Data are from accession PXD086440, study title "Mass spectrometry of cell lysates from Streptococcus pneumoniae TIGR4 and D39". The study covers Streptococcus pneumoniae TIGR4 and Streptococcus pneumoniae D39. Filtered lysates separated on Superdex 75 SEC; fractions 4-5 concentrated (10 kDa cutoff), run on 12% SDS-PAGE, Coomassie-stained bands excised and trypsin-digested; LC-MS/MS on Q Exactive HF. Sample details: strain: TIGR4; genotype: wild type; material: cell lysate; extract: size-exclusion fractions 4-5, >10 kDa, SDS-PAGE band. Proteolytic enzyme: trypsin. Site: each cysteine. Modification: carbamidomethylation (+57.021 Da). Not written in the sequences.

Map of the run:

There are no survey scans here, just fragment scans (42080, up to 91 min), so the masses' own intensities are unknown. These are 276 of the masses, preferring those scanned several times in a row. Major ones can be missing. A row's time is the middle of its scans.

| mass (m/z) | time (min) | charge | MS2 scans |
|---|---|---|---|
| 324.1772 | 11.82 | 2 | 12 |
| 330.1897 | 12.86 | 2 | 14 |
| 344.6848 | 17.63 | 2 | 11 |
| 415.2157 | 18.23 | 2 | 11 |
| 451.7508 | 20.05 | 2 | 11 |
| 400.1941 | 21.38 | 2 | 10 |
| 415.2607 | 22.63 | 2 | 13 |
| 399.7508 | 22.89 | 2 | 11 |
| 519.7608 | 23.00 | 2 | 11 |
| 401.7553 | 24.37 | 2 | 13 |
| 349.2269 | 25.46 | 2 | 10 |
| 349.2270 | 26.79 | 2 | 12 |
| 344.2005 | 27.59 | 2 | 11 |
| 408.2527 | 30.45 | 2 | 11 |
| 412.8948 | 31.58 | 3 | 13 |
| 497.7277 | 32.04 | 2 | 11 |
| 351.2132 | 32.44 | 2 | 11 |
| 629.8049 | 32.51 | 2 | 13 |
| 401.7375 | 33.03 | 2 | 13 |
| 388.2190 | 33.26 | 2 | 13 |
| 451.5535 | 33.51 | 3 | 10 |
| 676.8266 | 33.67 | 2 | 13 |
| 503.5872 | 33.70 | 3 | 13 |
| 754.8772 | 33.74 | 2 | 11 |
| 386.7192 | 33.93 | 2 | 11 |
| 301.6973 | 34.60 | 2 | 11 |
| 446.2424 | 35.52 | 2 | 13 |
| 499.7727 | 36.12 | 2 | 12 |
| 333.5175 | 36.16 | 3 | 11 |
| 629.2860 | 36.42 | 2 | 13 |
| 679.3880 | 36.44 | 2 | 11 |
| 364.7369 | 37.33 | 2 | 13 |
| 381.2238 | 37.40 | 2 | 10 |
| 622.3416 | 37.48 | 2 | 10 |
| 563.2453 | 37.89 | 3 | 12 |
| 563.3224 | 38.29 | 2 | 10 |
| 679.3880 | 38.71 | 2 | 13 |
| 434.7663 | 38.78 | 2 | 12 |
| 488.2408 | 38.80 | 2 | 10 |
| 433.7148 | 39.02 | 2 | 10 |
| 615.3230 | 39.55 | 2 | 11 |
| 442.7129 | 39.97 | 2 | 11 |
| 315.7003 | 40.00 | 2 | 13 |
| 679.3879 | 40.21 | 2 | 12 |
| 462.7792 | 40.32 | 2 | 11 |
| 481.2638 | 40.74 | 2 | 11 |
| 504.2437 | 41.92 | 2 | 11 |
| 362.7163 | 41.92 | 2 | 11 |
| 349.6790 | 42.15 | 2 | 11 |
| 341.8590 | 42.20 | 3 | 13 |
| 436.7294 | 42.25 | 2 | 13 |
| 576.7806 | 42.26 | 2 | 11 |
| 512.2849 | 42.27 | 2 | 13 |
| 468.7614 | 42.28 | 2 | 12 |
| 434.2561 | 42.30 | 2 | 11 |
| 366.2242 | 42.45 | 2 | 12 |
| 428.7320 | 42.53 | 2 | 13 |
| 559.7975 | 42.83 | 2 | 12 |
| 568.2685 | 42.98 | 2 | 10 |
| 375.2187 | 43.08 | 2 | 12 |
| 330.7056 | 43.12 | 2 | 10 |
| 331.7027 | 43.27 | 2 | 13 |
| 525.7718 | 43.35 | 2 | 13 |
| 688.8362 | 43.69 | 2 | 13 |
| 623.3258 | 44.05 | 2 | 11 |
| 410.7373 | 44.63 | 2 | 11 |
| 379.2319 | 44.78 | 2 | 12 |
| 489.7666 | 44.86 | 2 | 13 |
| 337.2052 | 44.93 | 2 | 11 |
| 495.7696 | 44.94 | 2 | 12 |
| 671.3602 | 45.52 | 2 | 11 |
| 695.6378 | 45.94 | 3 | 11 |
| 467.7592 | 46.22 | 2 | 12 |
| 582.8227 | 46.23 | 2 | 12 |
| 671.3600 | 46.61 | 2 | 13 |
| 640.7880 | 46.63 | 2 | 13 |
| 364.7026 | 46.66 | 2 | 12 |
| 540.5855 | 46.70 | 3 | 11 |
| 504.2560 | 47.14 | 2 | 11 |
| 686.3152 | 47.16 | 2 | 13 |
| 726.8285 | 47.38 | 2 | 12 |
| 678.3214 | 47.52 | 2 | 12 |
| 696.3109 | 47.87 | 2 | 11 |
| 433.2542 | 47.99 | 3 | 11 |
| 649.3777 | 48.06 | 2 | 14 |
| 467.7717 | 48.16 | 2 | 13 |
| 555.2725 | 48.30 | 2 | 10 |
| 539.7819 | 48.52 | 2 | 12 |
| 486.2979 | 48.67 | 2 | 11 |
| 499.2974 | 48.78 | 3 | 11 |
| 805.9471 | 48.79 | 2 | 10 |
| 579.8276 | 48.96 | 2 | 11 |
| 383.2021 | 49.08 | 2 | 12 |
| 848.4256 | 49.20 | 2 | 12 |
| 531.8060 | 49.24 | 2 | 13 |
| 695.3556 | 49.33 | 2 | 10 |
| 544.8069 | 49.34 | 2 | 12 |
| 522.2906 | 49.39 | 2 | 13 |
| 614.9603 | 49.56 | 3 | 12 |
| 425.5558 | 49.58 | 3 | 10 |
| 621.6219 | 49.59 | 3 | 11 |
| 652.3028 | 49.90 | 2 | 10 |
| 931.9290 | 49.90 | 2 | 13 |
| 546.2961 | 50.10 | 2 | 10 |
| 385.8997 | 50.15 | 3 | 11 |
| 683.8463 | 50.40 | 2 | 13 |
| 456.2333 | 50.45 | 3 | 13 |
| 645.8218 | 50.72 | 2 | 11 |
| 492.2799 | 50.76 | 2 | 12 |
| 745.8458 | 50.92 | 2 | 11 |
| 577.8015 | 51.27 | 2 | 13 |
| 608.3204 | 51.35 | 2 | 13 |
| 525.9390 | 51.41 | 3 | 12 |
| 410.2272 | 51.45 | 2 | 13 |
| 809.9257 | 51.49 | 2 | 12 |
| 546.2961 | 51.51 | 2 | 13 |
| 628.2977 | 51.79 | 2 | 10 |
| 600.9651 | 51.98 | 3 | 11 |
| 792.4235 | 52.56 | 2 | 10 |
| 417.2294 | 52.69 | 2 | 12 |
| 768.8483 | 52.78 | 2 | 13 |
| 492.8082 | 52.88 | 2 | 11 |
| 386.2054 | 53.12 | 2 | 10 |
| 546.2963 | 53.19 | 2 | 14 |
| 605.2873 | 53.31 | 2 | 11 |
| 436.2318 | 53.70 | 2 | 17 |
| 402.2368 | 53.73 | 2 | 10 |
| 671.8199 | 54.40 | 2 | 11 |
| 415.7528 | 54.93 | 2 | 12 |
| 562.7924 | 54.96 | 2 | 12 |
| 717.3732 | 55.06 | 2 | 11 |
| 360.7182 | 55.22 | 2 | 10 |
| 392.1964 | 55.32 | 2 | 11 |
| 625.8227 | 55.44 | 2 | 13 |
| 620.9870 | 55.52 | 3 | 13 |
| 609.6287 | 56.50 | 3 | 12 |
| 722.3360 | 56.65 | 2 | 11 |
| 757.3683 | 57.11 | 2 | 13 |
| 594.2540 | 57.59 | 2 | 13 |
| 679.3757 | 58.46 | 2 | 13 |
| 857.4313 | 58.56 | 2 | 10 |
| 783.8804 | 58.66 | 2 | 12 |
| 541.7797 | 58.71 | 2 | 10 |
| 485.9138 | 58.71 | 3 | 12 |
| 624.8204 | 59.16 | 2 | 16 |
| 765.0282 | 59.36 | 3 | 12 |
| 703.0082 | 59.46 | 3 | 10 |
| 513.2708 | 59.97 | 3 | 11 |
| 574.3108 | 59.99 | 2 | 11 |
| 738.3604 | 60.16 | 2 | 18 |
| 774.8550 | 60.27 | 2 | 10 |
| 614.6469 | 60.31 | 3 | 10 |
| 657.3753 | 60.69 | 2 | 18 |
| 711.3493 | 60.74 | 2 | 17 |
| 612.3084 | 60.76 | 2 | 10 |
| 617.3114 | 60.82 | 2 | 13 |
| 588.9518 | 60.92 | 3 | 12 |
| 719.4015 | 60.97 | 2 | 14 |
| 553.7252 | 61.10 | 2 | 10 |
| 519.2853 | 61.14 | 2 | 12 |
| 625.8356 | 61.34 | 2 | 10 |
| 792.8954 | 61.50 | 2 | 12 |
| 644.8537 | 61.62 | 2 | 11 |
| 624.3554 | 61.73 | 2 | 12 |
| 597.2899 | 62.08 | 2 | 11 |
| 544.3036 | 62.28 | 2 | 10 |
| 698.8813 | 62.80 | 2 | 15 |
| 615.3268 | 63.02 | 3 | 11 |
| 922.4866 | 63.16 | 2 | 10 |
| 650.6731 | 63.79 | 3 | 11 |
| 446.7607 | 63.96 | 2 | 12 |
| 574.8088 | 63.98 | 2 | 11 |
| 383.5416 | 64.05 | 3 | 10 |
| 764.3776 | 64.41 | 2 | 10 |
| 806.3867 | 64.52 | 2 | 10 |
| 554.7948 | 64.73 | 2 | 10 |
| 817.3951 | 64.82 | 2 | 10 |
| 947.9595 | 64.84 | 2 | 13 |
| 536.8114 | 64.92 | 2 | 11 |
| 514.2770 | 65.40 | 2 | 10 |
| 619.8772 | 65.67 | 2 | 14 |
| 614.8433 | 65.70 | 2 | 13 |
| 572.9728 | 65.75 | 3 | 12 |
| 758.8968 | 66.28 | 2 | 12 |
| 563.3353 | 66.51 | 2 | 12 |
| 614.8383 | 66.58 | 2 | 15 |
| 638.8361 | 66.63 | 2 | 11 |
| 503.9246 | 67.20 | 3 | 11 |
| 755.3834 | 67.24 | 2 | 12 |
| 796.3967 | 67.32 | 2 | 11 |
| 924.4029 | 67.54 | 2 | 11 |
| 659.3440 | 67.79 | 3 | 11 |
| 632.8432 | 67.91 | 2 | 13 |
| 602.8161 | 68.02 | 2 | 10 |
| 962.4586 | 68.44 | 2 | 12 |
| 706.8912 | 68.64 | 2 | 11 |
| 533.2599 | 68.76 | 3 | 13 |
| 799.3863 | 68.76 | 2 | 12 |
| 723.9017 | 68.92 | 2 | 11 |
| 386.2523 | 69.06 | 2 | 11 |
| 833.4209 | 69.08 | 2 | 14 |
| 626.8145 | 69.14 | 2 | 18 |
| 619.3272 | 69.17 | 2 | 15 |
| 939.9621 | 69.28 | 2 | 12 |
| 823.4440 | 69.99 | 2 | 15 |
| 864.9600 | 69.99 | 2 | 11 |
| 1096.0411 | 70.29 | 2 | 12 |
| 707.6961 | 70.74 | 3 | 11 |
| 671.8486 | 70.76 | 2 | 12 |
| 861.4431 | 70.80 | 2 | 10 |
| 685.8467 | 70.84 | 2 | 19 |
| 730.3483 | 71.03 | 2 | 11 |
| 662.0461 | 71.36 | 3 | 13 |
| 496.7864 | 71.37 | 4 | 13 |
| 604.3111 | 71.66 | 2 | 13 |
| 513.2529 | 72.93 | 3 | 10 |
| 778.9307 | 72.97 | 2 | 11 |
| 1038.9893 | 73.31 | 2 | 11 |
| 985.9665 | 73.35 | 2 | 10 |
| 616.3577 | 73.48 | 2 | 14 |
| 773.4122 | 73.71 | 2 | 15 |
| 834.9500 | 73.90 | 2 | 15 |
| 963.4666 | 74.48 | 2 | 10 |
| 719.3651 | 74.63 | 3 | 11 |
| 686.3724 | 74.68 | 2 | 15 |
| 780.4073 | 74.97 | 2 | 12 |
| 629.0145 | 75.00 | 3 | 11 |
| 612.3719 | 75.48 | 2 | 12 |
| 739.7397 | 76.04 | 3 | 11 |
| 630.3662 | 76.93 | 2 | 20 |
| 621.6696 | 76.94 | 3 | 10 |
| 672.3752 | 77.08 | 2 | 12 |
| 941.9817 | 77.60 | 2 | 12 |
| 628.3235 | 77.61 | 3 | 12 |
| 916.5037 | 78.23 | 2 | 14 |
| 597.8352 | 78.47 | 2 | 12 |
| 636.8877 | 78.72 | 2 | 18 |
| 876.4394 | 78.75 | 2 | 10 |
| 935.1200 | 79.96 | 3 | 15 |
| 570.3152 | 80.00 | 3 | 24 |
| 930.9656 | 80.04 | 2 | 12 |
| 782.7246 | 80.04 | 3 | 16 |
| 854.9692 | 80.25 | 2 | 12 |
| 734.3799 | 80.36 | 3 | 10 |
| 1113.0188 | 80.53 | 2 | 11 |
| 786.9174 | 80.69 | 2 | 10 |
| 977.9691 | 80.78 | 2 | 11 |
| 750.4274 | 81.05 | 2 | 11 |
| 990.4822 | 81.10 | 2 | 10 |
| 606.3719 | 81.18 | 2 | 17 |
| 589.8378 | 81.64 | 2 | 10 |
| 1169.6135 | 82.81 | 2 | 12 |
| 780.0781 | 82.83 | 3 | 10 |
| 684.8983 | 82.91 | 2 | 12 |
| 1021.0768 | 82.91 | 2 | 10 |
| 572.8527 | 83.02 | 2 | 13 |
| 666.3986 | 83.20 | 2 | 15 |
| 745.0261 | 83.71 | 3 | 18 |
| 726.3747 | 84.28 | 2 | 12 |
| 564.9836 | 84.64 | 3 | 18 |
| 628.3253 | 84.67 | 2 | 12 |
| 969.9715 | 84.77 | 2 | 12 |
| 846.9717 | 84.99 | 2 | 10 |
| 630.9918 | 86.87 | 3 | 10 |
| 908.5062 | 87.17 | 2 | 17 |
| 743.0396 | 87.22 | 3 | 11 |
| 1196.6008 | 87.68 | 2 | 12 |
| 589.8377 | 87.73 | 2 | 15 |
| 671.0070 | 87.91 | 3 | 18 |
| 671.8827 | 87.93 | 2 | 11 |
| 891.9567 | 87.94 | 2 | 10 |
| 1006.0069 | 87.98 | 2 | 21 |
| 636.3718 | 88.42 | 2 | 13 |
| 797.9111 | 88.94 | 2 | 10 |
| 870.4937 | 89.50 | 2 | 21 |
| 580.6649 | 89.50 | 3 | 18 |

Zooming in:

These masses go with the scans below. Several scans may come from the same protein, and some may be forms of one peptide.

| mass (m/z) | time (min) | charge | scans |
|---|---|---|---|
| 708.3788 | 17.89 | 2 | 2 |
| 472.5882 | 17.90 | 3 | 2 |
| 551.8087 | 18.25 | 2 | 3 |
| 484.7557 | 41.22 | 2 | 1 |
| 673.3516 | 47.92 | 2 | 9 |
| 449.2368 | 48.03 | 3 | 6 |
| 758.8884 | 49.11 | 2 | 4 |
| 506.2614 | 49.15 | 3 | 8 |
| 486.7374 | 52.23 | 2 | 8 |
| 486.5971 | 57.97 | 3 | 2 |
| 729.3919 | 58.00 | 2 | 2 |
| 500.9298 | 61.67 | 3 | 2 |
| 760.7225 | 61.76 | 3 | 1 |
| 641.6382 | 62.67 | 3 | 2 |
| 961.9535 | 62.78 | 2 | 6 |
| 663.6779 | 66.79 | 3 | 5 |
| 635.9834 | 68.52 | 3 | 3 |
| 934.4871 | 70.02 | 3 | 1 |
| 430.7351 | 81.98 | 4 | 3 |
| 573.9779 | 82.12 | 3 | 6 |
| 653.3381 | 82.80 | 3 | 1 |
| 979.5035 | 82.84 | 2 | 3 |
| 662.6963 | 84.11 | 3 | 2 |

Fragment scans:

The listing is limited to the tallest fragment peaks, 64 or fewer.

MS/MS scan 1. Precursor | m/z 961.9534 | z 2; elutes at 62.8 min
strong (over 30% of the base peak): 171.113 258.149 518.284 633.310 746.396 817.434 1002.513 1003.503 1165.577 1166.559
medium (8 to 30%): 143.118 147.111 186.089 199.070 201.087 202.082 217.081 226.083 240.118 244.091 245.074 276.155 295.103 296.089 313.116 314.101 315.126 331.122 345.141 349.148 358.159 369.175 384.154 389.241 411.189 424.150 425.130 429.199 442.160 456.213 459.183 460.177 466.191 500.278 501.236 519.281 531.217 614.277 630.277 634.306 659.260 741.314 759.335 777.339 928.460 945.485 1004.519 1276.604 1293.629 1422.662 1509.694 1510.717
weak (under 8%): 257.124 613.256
Marked peaks: y1 +K = 147.111 | y2 +E = 276.155 | y3 +I = 389.241 | y4 +E = 518.284 | y5 +D = 633.310 | y6 +L = 746.396 | y7 +A = 817.434 | y8 +Q = 945.485 | y9 +G = 1002.513 | y10 +Y = 1165.577 | y11 +Q = 1293.629 | y12 +E = 1422.662 | y13 +S = 1509.694 | b2 +VA = 171.113 | b5 +ENS = 501.236 | b6 +E = 630.277 | y2-H2O = 258.149 | y4-H2O = 500.278 | y8-NH3 = 928.460 | y11-NH3 = 1276.604 | b6-NH3 = 613.256 | b7-NH3 = 741.314 | a2 = 143.118 | internal GQ = 186.089 | internal SE-H2O = 199.070 | internal AE = 201.087 | internal NS = 202.082 | internal SE = 217.081 | internal GQA = 257.124 | internal SEQ = 345.141 | internal LDE = 358.159 | internal ALDE = 429.199 | internal NSEQ = 459.183
Match: VAENSEQYGQALDEIEK, 99%

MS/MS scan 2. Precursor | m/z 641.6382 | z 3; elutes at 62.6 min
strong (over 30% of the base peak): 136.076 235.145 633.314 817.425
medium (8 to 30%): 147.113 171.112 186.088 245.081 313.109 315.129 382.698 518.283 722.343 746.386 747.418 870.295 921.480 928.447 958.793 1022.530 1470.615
Same neutral mass as scan 1, at another charge and at about the same time. Shared peaks include scan 1's b2, y1, y4, y5, y6 and y7.
Marked peaks: y1 +K = 147.113 | y4 +EIE = 518.283 | y5 +D = 633.314 | y6 +L = 746.386 | y7 +A = 817.425 | b2 +VA = 171.112 | y8-NH3 = 928.447 | internal GQ = 186.088 | internal AEN = 315.129 | imm. Y = 136.076
Match: VAENSEQYGQALDEIEK, 90%

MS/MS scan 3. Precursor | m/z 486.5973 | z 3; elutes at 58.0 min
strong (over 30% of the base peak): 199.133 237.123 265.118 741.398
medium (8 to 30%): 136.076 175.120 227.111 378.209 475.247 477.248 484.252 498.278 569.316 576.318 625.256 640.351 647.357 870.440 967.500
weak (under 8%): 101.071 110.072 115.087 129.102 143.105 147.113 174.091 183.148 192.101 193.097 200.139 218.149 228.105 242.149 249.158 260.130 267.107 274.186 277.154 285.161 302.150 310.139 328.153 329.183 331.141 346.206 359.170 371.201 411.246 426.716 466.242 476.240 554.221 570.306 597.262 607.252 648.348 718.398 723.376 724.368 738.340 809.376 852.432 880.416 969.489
Marked peaks: y1 +R = 175.120 | y2 +V = 274.186 | y3 +H = 411.246 | y4 +S = 498.278 | y5 +A = 569.316 | y5^2 = 285.161 | y6 +A = 640.351 | y7 +T = 741.398 | y7^2 = 371.201 | y8 +E = 870.440 | y9 +P = 967.500 | y9^2 = 484.252 | b2 +TY = 265.118 | y7-NH3 = 724.368 | y8-H2O = 852.432 | y8-H2O^2 = 426.716 | y9-H2O^2 = 475.247 | a2 = 237.123 | internal YL-CO = 249.158 | internal YL = 277.154 | internal PET-H2O = 310.139 | internal PET = 328.153 | imm. H = 110.072 | imm. Y = 136.076
Match: TYLLPETAASHVR, 99%
Likely also present: HEETGALAAVMQAK, 3+, precursor 485.91. Ions: y1 = 147.113 | y2 = 218.149 | b2 = 267.107 | y3 = 346.206 | y4 = 477.248 | b5 = 554.221 | y5 = 576.318 | b6 = 625.256 | y6 = 647.357 | b7 = 738.340 | b8 = 809.376 | b9 = 880.416

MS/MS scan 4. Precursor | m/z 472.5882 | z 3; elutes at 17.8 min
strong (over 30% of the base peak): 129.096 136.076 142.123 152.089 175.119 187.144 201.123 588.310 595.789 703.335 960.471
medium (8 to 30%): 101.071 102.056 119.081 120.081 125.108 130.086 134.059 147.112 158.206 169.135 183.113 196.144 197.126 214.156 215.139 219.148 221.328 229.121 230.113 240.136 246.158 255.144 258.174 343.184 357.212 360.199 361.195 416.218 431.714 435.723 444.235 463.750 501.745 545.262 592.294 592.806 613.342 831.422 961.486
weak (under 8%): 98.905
Marked peaks: y1 +R = 175.119 | y2 +A = 246.158 | y3 +N = 360.199 | y5 +DI = 588.310 | y6 +D = 703.335 | y7 +K = 831.422 | y7^2 = 416.218 | y8 +E = 960.471 | b2 +LT = 215.139 | b6^2 = 357.212 | b2-H2O = 197.126 | a2 = 187.144 | imm. Q = 101.071 | imm. E = 102.056
Match: LTQIEKDDINAR, 99%

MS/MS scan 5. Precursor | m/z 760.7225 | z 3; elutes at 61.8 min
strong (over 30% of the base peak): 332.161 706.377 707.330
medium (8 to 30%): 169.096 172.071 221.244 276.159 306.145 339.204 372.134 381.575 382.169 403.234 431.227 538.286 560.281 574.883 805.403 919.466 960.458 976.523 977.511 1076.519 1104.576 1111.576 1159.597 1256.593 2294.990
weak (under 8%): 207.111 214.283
Marked peaks: none made
Match: no reliable match

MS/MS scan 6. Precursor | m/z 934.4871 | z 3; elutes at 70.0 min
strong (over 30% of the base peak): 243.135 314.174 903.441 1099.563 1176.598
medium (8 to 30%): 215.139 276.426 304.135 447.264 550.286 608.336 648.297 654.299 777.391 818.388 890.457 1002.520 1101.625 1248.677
Marked peaks: y8 = 903.441 | y9 +V = 1002.520 | y10 +P = 1099.563 | y10^2 = 550.286 | b2 +LE = 243.135 | b3 +A = 314.174 | a2 = 215.139
Match: LEALEEKKEELYNLPVNDEVEAVK, 60%

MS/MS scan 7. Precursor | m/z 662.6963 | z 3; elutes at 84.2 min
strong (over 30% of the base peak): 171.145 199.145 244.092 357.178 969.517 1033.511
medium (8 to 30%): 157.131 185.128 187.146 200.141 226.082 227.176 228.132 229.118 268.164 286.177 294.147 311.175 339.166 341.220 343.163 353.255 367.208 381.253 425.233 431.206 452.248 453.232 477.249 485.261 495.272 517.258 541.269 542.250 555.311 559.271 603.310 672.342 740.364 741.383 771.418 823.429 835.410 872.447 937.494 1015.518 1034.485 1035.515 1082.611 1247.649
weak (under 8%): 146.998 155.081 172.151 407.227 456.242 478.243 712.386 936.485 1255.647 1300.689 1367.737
Marked peaks: y2 +M[+15.9949]K = 294.147 | y3 +H = 431.206 | y4 +Q = 559.271 | y5 +L = 672.342 | y6 +Y = 835.410 | y8 +PT = 1033.511 | y8^2 = 517.258 | y10 +TL = 1247.649 | b2 +VV = 199.145 | b5 +ENL = 555.311 | y3-CH4SO = 367.208 | y8-CH4SO = 969.517 | y8-CH4SO^2 = 485.261 | internal LAT-H2O = 268.164 | internal LAT = 286.177 | internal ENL-H2O = 339.166 | internal NLL = 341.220 | internal VEN = 343.163 | internal ENL = 357.178 | internal VENL = 456.242 | internal PTYLQ = 603.310 | internal PTYLQH = 740.364
Match: VVENLLATLPTYLQHM[+15.9949]K, 99%

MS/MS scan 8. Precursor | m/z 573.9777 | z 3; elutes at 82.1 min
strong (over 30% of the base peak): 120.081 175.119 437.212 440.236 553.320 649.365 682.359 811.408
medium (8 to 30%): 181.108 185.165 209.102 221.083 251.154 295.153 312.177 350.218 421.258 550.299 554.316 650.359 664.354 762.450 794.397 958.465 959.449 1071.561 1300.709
Marked peaks: y1 +R = 175.119 | y2 +H = 312.177 | y3 +Q = 440.236 | y4 +L = 553.320 | y5 +E = 682.359 | y6 +E = 811.408 | y7 +F = 958.465 | y8 +L = 1071.561 | b3 +VLH = 350.218 | b4 +A = 421.258 | b6 +LD = 649.365 | b7 +L = 762.450 | y2-NH3 = 295.153 | y5-H2O = 664.354 | a2 = 185.165 | internal HA-CO = 181.108 | internal HA = 209.102 | internal HALD = 437.212 | imm. F = 120.081
Match: VLHALDLFEELQHR, 99%

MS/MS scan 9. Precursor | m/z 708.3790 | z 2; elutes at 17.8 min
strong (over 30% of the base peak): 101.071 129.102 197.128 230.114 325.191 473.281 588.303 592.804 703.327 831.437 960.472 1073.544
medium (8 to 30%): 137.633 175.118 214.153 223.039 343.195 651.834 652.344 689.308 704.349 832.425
The same neutral mass as scan 4, at another charge and at about the same time. Shared peaks include scan 4's y1, y5, y6, y7 and y8.
Marked peaks: y1 +R = 175.118 | y4 +INA = 473.281 | y5 +D = 588.303 | y6 +D = 703.327 | y7 +K = 831.437 | y8 +E = 960.472 | y9 +I = 1073.544 | y11^2 +TQ = 651.834 | b3 +LTQ = 343.195 | y10-NH3^2 = 592.804 | b2-H2O = 197.128 | b3-H2O = 325.191 | internal TQ = 230.114 | imm. Q = 101.071
Match: LTQIEKDDINAR, 99%

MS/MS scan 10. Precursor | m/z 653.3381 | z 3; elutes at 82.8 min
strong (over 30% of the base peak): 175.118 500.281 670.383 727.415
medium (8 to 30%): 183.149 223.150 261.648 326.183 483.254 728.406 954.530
Marked peaks: y1 +R = 175.118 | y4 +PLD = 500.281 | y6 +GL = 670.383 | y7 +G = 727.415 | y9 +NL = 954.530 | y4-NH3 = 483.254
Match: VANSVEDFAANLGGLPLDR, 90%

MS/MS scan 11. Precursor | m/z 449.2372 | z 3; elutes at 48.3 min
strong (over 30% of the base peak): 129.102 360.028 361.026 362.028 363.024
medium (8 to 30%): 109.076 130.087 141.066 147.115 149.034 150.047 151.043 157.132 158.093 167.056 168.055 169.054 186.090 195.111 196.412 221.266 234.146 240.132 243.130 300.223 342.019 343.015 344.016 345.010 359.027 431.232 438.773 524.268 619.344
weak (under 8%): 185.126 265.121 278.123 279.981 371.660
Marked peaks: y1 +K = 147.115 | y2 +S = 234.146 | y5 +KQE = 619.344 | y7^2 +LE = 431.232 | y9^2 +AD = 524.268 | b2 +NA = 186.090 | y1-H2O = 129.102 | y1-NH3 = 130.087 | a2 = 158.093
Match: NALADLEKQESK, 99%

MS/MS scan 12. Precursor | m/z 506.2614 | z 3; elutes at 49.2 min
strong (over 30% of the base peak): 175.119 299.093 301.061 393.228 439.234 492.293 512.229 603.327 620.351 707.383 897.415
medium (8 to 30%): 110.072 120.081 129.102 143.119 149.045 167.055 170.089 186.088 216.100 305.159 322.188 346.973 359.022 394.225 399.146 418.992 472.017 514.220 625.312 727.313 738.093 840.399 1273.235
Marked peaks: y1 +R = 175.119 | y2 +F = 322.188 | y3 +A = 393.228 | y4 +V = 492.293 | y5 +Q = 620.351 | y6 +S = 707.383 | b3 +NM[+15.9949]H = 399.146 | b4 +L = 512.229 | b5 +I = 625.312 | y2-NH3 = 305.159 | y5-NH3 = 603.327 | internal GQ = 186.088 | internal QS = 216.100 | imm. H = 110.072 | imm. F = 120.081
Match: NM[+15.9949]HLIGQSQVAFR, 99%

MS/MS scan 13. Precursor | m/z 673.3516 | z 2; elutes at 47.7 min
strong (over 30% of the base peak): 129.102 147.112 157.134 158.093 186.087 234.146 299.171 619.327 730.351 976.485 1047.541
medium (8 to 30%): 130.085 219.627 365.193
Same neutral mass as scan 11, in a different charge state. Shared peaks include scan 11's b2, y1 and y2.
Marked peaks: y1 +K = 147.112 | y2 +S = 234.146 | y8 = 976.485 | y9 +A = 1047.541 | b2 +NA = 186.087 | b3 +L = 299.171 | y1-H2O = 129.102 | y1-NH3 = 130.085 | a2 = 158.093
Match: NALADLEKQESK, 90%

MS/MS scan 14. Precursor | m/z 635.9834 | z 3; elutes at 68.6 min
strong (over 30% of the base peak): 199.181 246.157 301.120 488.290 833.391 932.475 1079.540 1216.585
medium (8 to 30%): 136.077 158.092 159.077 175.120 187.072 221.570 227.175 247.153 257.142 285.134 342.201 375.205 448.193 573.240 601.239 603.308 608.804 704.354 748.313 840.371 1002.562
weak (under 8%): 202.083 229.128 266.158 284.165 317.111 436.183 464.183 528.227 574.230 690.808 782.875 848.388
Marked peaks: y1 +R = 175.120 | y2 +A = 246.157 | y3 +E = 375.205 | y4 +I = 488.290 | y5 +D = 603.308 | y6 +T = 704.354 | y7 +E = 833.391 | y8 +V = 932.475 | y9 +F = 1079.540 | y10 +H = 1216.585 | y10^2 = 608.804 | y13^2 +ANY = 782.875 | y14^2 +D = 840.371 | b2 +LI = 227.175 | b3 +D = 342.201 | y1-NH3 = 158.092 | y2-NH3 = 229.128 | a2 = 199.181 | internal DA-CO = 159.077 | internal DA = 187.072 | internal HF-CO = 257.142 | internal HF = 285.134 | imm. Y = 136.077
Match: LIDANYHFVETDIEAR, 99%

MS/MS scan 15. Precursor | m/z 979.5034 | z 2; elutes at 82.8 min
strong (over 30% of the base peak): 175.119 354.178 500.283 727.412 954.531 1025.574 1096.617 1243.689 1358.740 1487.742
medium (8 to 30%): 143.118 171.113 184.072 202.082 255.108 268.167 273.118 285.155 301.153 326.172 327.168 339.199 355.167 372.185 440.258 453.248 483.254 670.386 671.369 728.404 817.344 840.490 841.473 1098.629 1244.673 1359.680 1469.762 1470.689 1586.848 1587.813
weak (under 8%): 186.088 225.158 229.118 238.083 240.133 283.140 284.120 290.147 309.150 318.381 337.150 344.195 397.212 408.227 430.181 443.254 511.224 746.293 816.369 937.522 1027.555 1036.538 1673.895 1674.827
The same neutral mass as scan 10, in a different charge state and at about the same time. Recurring here: scan 10's y1, y4, y6, y7 and y9.
Marked peaks: y1 +R = 175.119 | y2 +D = 290.147 | y4 +PL = 500.283 | y6 +GL = 670.386 | y7 +G = 727.412 | y8 +L = 840.490 | y9 +N = 954.531 | y10 +A = 1025.574 | y11 +A = 1096.617 | y12 +F = 1243.689 | y14 +ED = 1487.742 | y15 +V = 1586.848 | b2 +VA = 171.113 | b3 +N = 285.155 | b4 +S = 372.185 | y2-NH3 = 273.118 | y4-NH3 = 483.254 | y9-NH3 = 937.522 | y14-H2O = 1469.762 | b4-H2O = 354.178 | b4-NH3 = 355.167 | b5-H2O = 453.248 | a2 = 143.118 | a4 = 344.195 | internal NS-H2O = 184.072 | internal AN = 186.088 | internal NS = 202.082 | internal VE = 229.118 | internal GLP = 268.167 | internal PLD = 326.172
Match: VANSVEDFAANLGGLPLDR, 99%

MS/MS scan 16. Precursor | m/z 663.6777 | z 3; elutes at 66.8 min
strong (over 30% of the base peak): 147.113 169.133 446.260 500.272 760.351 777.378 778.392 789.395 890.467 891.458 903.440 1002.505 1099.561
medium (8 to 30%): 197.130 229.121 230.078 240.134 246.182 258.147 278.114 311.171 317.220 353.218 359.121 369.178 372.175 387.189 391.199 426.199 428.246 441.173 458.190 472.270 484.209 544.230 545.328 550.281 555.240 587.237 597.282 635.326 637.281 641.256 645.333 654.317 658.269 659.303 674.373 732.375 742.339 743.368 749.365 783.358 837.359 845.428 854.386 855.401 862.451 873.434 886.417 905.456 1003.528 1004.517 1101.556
Marked peaks: y1 +K = 147.113 | y2 +V = 246.182 | y3 +A = 317.220 | y4 +E = 446.260 | y5 +V = 545.328 | y6 +E = 674.373 | y7 +D = 789.395 | y8 +N = 903.440 | y9 +V = 1002.505 | y10 +P = 1099.561 | y10^2 = 550.281 | b2 +KE = 258.147 | b3 +E = 387.189 | b4 +L = 500.272 | b6 +YN = 777.378 | b7 +L = 890.467 | y4-H2O = 428.246 | y8-NH3 = 886.417 | b2-H2O = 240.134 | b3-H2O = 369.178 | b5-H2O = 645.333 | b6-NH3 = 760.351 | b7-NH3 = 873.434 | internal PV-CO = 169.133 | internal PV = 197.130 | internal ND = 230.078 | internal YN = 278.114 | internal PVN = 311.171 | internal NDE = 359.121 | internal EEL = 372.175 | internal LYN = 391.199 | internal PVND = 426.199 | internal VNDE = 458.190 | internal PVNDE = 555.240
Match: KEELYNLPVNDEVEAVK, 99%

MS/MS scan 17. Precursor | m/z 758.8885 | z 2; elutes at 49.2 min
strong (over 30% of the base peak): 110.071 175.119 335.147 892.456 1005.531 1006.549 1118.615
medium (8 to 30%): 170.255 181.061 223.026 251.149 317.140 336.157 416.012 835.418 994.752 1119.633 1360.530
Marked peaks: y1 +R = 175.119 | y8 = 892.456 | y9 +I = 1005.531 | y10 +L = 1118.615 | b3-CH4SO = 335.147 | internal HL = 251.149 | imm. H = 110.071
Match: NM[+15.9949]HLIGQSQVAFR, 90%

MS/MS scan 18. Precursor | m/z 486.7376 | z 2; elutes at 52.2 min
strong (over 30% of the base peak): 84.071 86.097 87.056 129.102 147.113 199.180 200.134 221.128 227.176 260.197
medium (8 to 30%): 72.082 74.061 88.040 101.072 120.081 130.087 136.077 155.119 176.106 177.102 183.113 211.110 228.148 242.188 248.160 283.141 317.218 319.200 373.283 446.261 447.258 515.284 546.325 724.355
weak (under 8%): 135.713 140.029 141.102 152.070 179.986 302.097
Marked peaks: y1 +K = 147.113 | y2 +I = 260.197 | y3 +G = 317.218 | y4 +E = 446.261 | y6 +YD = 724.355 | y1-H2O = 129.102 | y1-NH3 = 130.087 | y2-H2O = 242.188 | a1 = 74.061 | a2 = 221.128 | internal DEG = 302.097 | imm. L/I = 86.097 | imm. D = 88.040 | imm. F = 120.081 | imm. Y = 136.077
Match: TFYDEGIK, 98%

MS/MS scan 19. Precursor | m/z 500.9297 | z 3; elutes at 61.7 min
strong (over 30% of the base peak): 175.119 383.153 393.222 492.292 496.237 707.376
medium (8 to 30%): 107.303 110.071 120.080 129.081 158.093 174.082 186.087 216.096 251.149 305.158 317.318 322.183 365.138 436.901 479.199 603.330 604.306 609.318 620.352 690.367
Against scan 12, the neutral mass is about 16.00 Da lighter. The peaks in common include scan 12's y1, y2, y3, y4, y5 and y6. Moved by the same mass: scan 12's b3 to 383.153, b4 to 496.237, b5 to 609.318.
Marked peaks: y1 +R = 175.119 | y2 +F = 322.183 | y3 +A = 393.222 | y4 +V = 492.292 | y5 +Q = 620.352 | y6 +S = 707.376 | b3 +NMH = 383.153 | b4 +L = 496.237 | b5 +I = 609.318 | b5^2 = 305.158 | y1-NH3 = 158.093 | y5-NH3 = 603.330 | y6-NH3 = 690.367 | b3-H2O = 365.138 | b4-NH3 = 479.199 | internal GQ = 186.087 | internal QS = 216.096 | internal HL = 251.149 | imm. H = 110.071 | imm. F = 120.080
Match: NMHLIGQSQVAFR, 99%

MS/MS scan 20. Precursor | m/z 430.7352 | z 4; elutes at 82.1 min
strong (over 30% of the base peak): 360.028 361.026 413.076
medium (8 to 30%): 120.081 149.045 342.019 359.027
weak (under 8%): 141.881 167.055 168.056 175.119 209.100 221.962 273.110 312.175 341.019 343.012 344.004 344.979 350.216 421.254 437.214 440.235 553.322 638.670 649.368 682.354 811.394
Same neutral mass as scan 8, at another charge and at about the same time. The peaks in common include scan 8's b4, b6, y1, y2, y3, y4, y5 and y6.
Marked peaks: y1 +R = 175.119 | y2 +H = 312.175 | y3 +Q = 440.235 | y4 +L = 553.322 | y5 +E = 682.354 | y6 +E = 811.394 | b3 +VLH = 350.216 | b4 +A = 421.254 | b6 +LD = 649.368 | imm. F = 120.081
Match: VLHALDLFEELQHR, 99%

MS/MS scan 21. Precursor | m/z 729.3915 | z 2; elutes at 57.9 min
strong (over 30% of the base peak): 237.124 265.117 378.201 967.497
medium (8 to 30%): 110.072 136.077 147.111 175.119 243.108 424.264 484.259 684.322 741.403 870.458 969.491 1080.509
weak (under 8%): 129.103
The same neutral mass as scan 3, at another charge and at about the same time. Shared peaks include scan 3's b2, y1, y7, y8, y9 and y9^2.
Marked peaks: y1 +R = 175.119 | y7 = 741.403 | y8 +E = 870.458 | y9 +P = 967.497 | y9^2 = 484.259 | b2 +TY = 265.117 | b3 +L = 378.201 | a2 = 237.124 | imm. H = 110.072 | imm. Y = 136.077
Match: TYLLPETAASHVR, 99%

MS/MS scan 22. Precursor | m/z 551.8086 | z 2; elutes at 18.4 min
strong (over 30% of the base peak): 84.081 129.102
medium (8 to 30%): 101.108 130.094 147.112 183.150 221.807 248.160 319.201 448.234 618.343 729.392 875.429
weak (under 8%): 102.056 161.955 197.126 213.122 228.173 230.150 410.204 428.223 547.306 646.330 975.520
Marked peaks: y1 +K = 147.112 | y2 +T = 248.160 | y3 +A = 319.201 | y4 +E = 448.234 | y5 +V = 547.306 | y6 +A = 618.343 | b2 +KV = 228.173 | y1-H2O = 129.102 | y2-H2O = 230.150 | a1 = 101.108 | imm. K-NH3 = 84.081 | imm. E = 102.056
Match: KVEQAVEATK, 99%

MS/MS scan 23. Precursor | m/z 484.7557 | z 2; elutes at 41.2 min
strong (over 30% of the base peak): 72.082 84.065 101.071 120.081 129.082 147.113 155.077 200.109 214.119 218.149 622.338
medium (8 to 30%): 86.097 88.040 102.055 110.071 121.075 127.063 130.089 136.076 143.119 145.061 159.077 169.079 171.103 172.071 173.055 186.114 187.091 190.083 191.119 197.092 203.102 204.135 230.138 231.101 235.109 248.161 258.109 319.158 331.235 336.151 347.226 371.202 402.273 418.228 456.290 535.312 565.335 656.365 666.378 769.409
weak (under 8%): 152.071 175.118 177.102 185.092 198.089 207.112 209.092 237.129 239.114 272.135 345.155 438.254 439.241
Marked peaks: y1 +K = 147.113 | y2 +T = 248.161 | y3 +V = 347.226 | y5 +ST = 535.312 | y6 +S = 622.338 | y7 +F = 769.409 | a2 = 101.071 | imm. V = 72.082 | imm. F = 120.081
Match: AGAFSSTVTK, 99%

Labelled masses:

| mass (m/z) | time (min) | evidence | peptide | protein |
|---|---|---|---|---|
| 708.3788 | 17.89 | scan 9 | LTQIEKDDINAR | ezrA |
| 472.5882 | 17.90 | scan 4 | LTQIEKDDINAR | ezrA |
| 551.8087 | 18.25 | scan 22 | KVEQAVEATK | Helicase (A0A0H2ZMK3) |
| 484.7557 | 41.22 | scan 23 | AGAFSSTVTK | a variant or close relative of Helicase (A0A0H2ZMK3) |
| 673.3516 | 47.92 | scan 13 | NALADLEKQESK | ezrA |
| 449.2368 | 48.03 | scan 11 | NALADLEKQESK | ezrA |
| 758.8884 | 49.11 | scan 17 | NM[+15.9949]HLIGQSQVAFR | ezrA |
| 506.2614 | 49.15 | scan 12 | NM[+15.9949]HLIGQSQVAFR | ezrA |
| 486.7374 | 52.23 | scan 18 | TFYDEGIK | Helicase (A0A0H2ZMK3) |
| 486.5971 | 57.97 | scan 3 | TYLLPETAASHVR | ezrA |
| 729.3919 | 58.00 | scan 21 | TYLLPETAASHVR | ezrA |
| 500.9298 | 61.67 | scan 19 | NMHLIGQSQVAFR | ezrA |
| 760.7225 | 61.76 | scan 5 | unknown | - |
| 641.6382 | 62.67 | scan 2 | VAENSEQYGQALDEIEK | ezrA |
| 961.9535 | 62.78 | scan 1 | VAENSEQYGQALDEIEK | ezrA |
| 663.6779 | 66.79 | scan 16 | KEELYNLPVNDEVEAVK | ezrA |
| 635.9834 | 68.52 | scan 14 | LIDANYHFVETDIEAR | ezrA |
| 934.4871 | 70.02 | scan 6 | LEALEEKKEELYNLPVNDEVEAVK (uncertain) | ezrA, if the peptide is right |
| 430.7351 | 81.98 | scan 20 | VLHALDLFEELQHR | ezrA |
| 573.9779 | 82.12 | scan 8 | VLHALDLFEELQHR | ezrA |
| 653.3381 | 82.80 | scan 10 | VANSVEDFAANLGGLPLDR | Helicase (A0A0H2ZMK3) |
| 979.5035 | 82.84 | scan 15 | VANSVEDFAANLGGLPLDR | Helicase (A0A0H2ZMK3) |
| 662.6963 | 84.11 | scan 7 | VVENLLATLPTYLQHM[+15.9949]K | ezrA |

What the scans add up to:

- Scans 1, 2, 3, 4, 7, 8, 9, 11, 12, 13, 14, 16, 17, 19, 20 and 21: 9 peptides of Septation ring formation regulator EzrA (ezrA, Q97RK0). These scans cover residues 42-71, 130-141, 146-176, 246-261, 311-327, 343-355 and 410-421 of its 575 residues. Scan 6 may belong here too.
- Scans 10, 15, 18, 22 and 23: 4 peptides of Helicase (SPD_0490, A0A0H2ZMK3) or of its close relatives.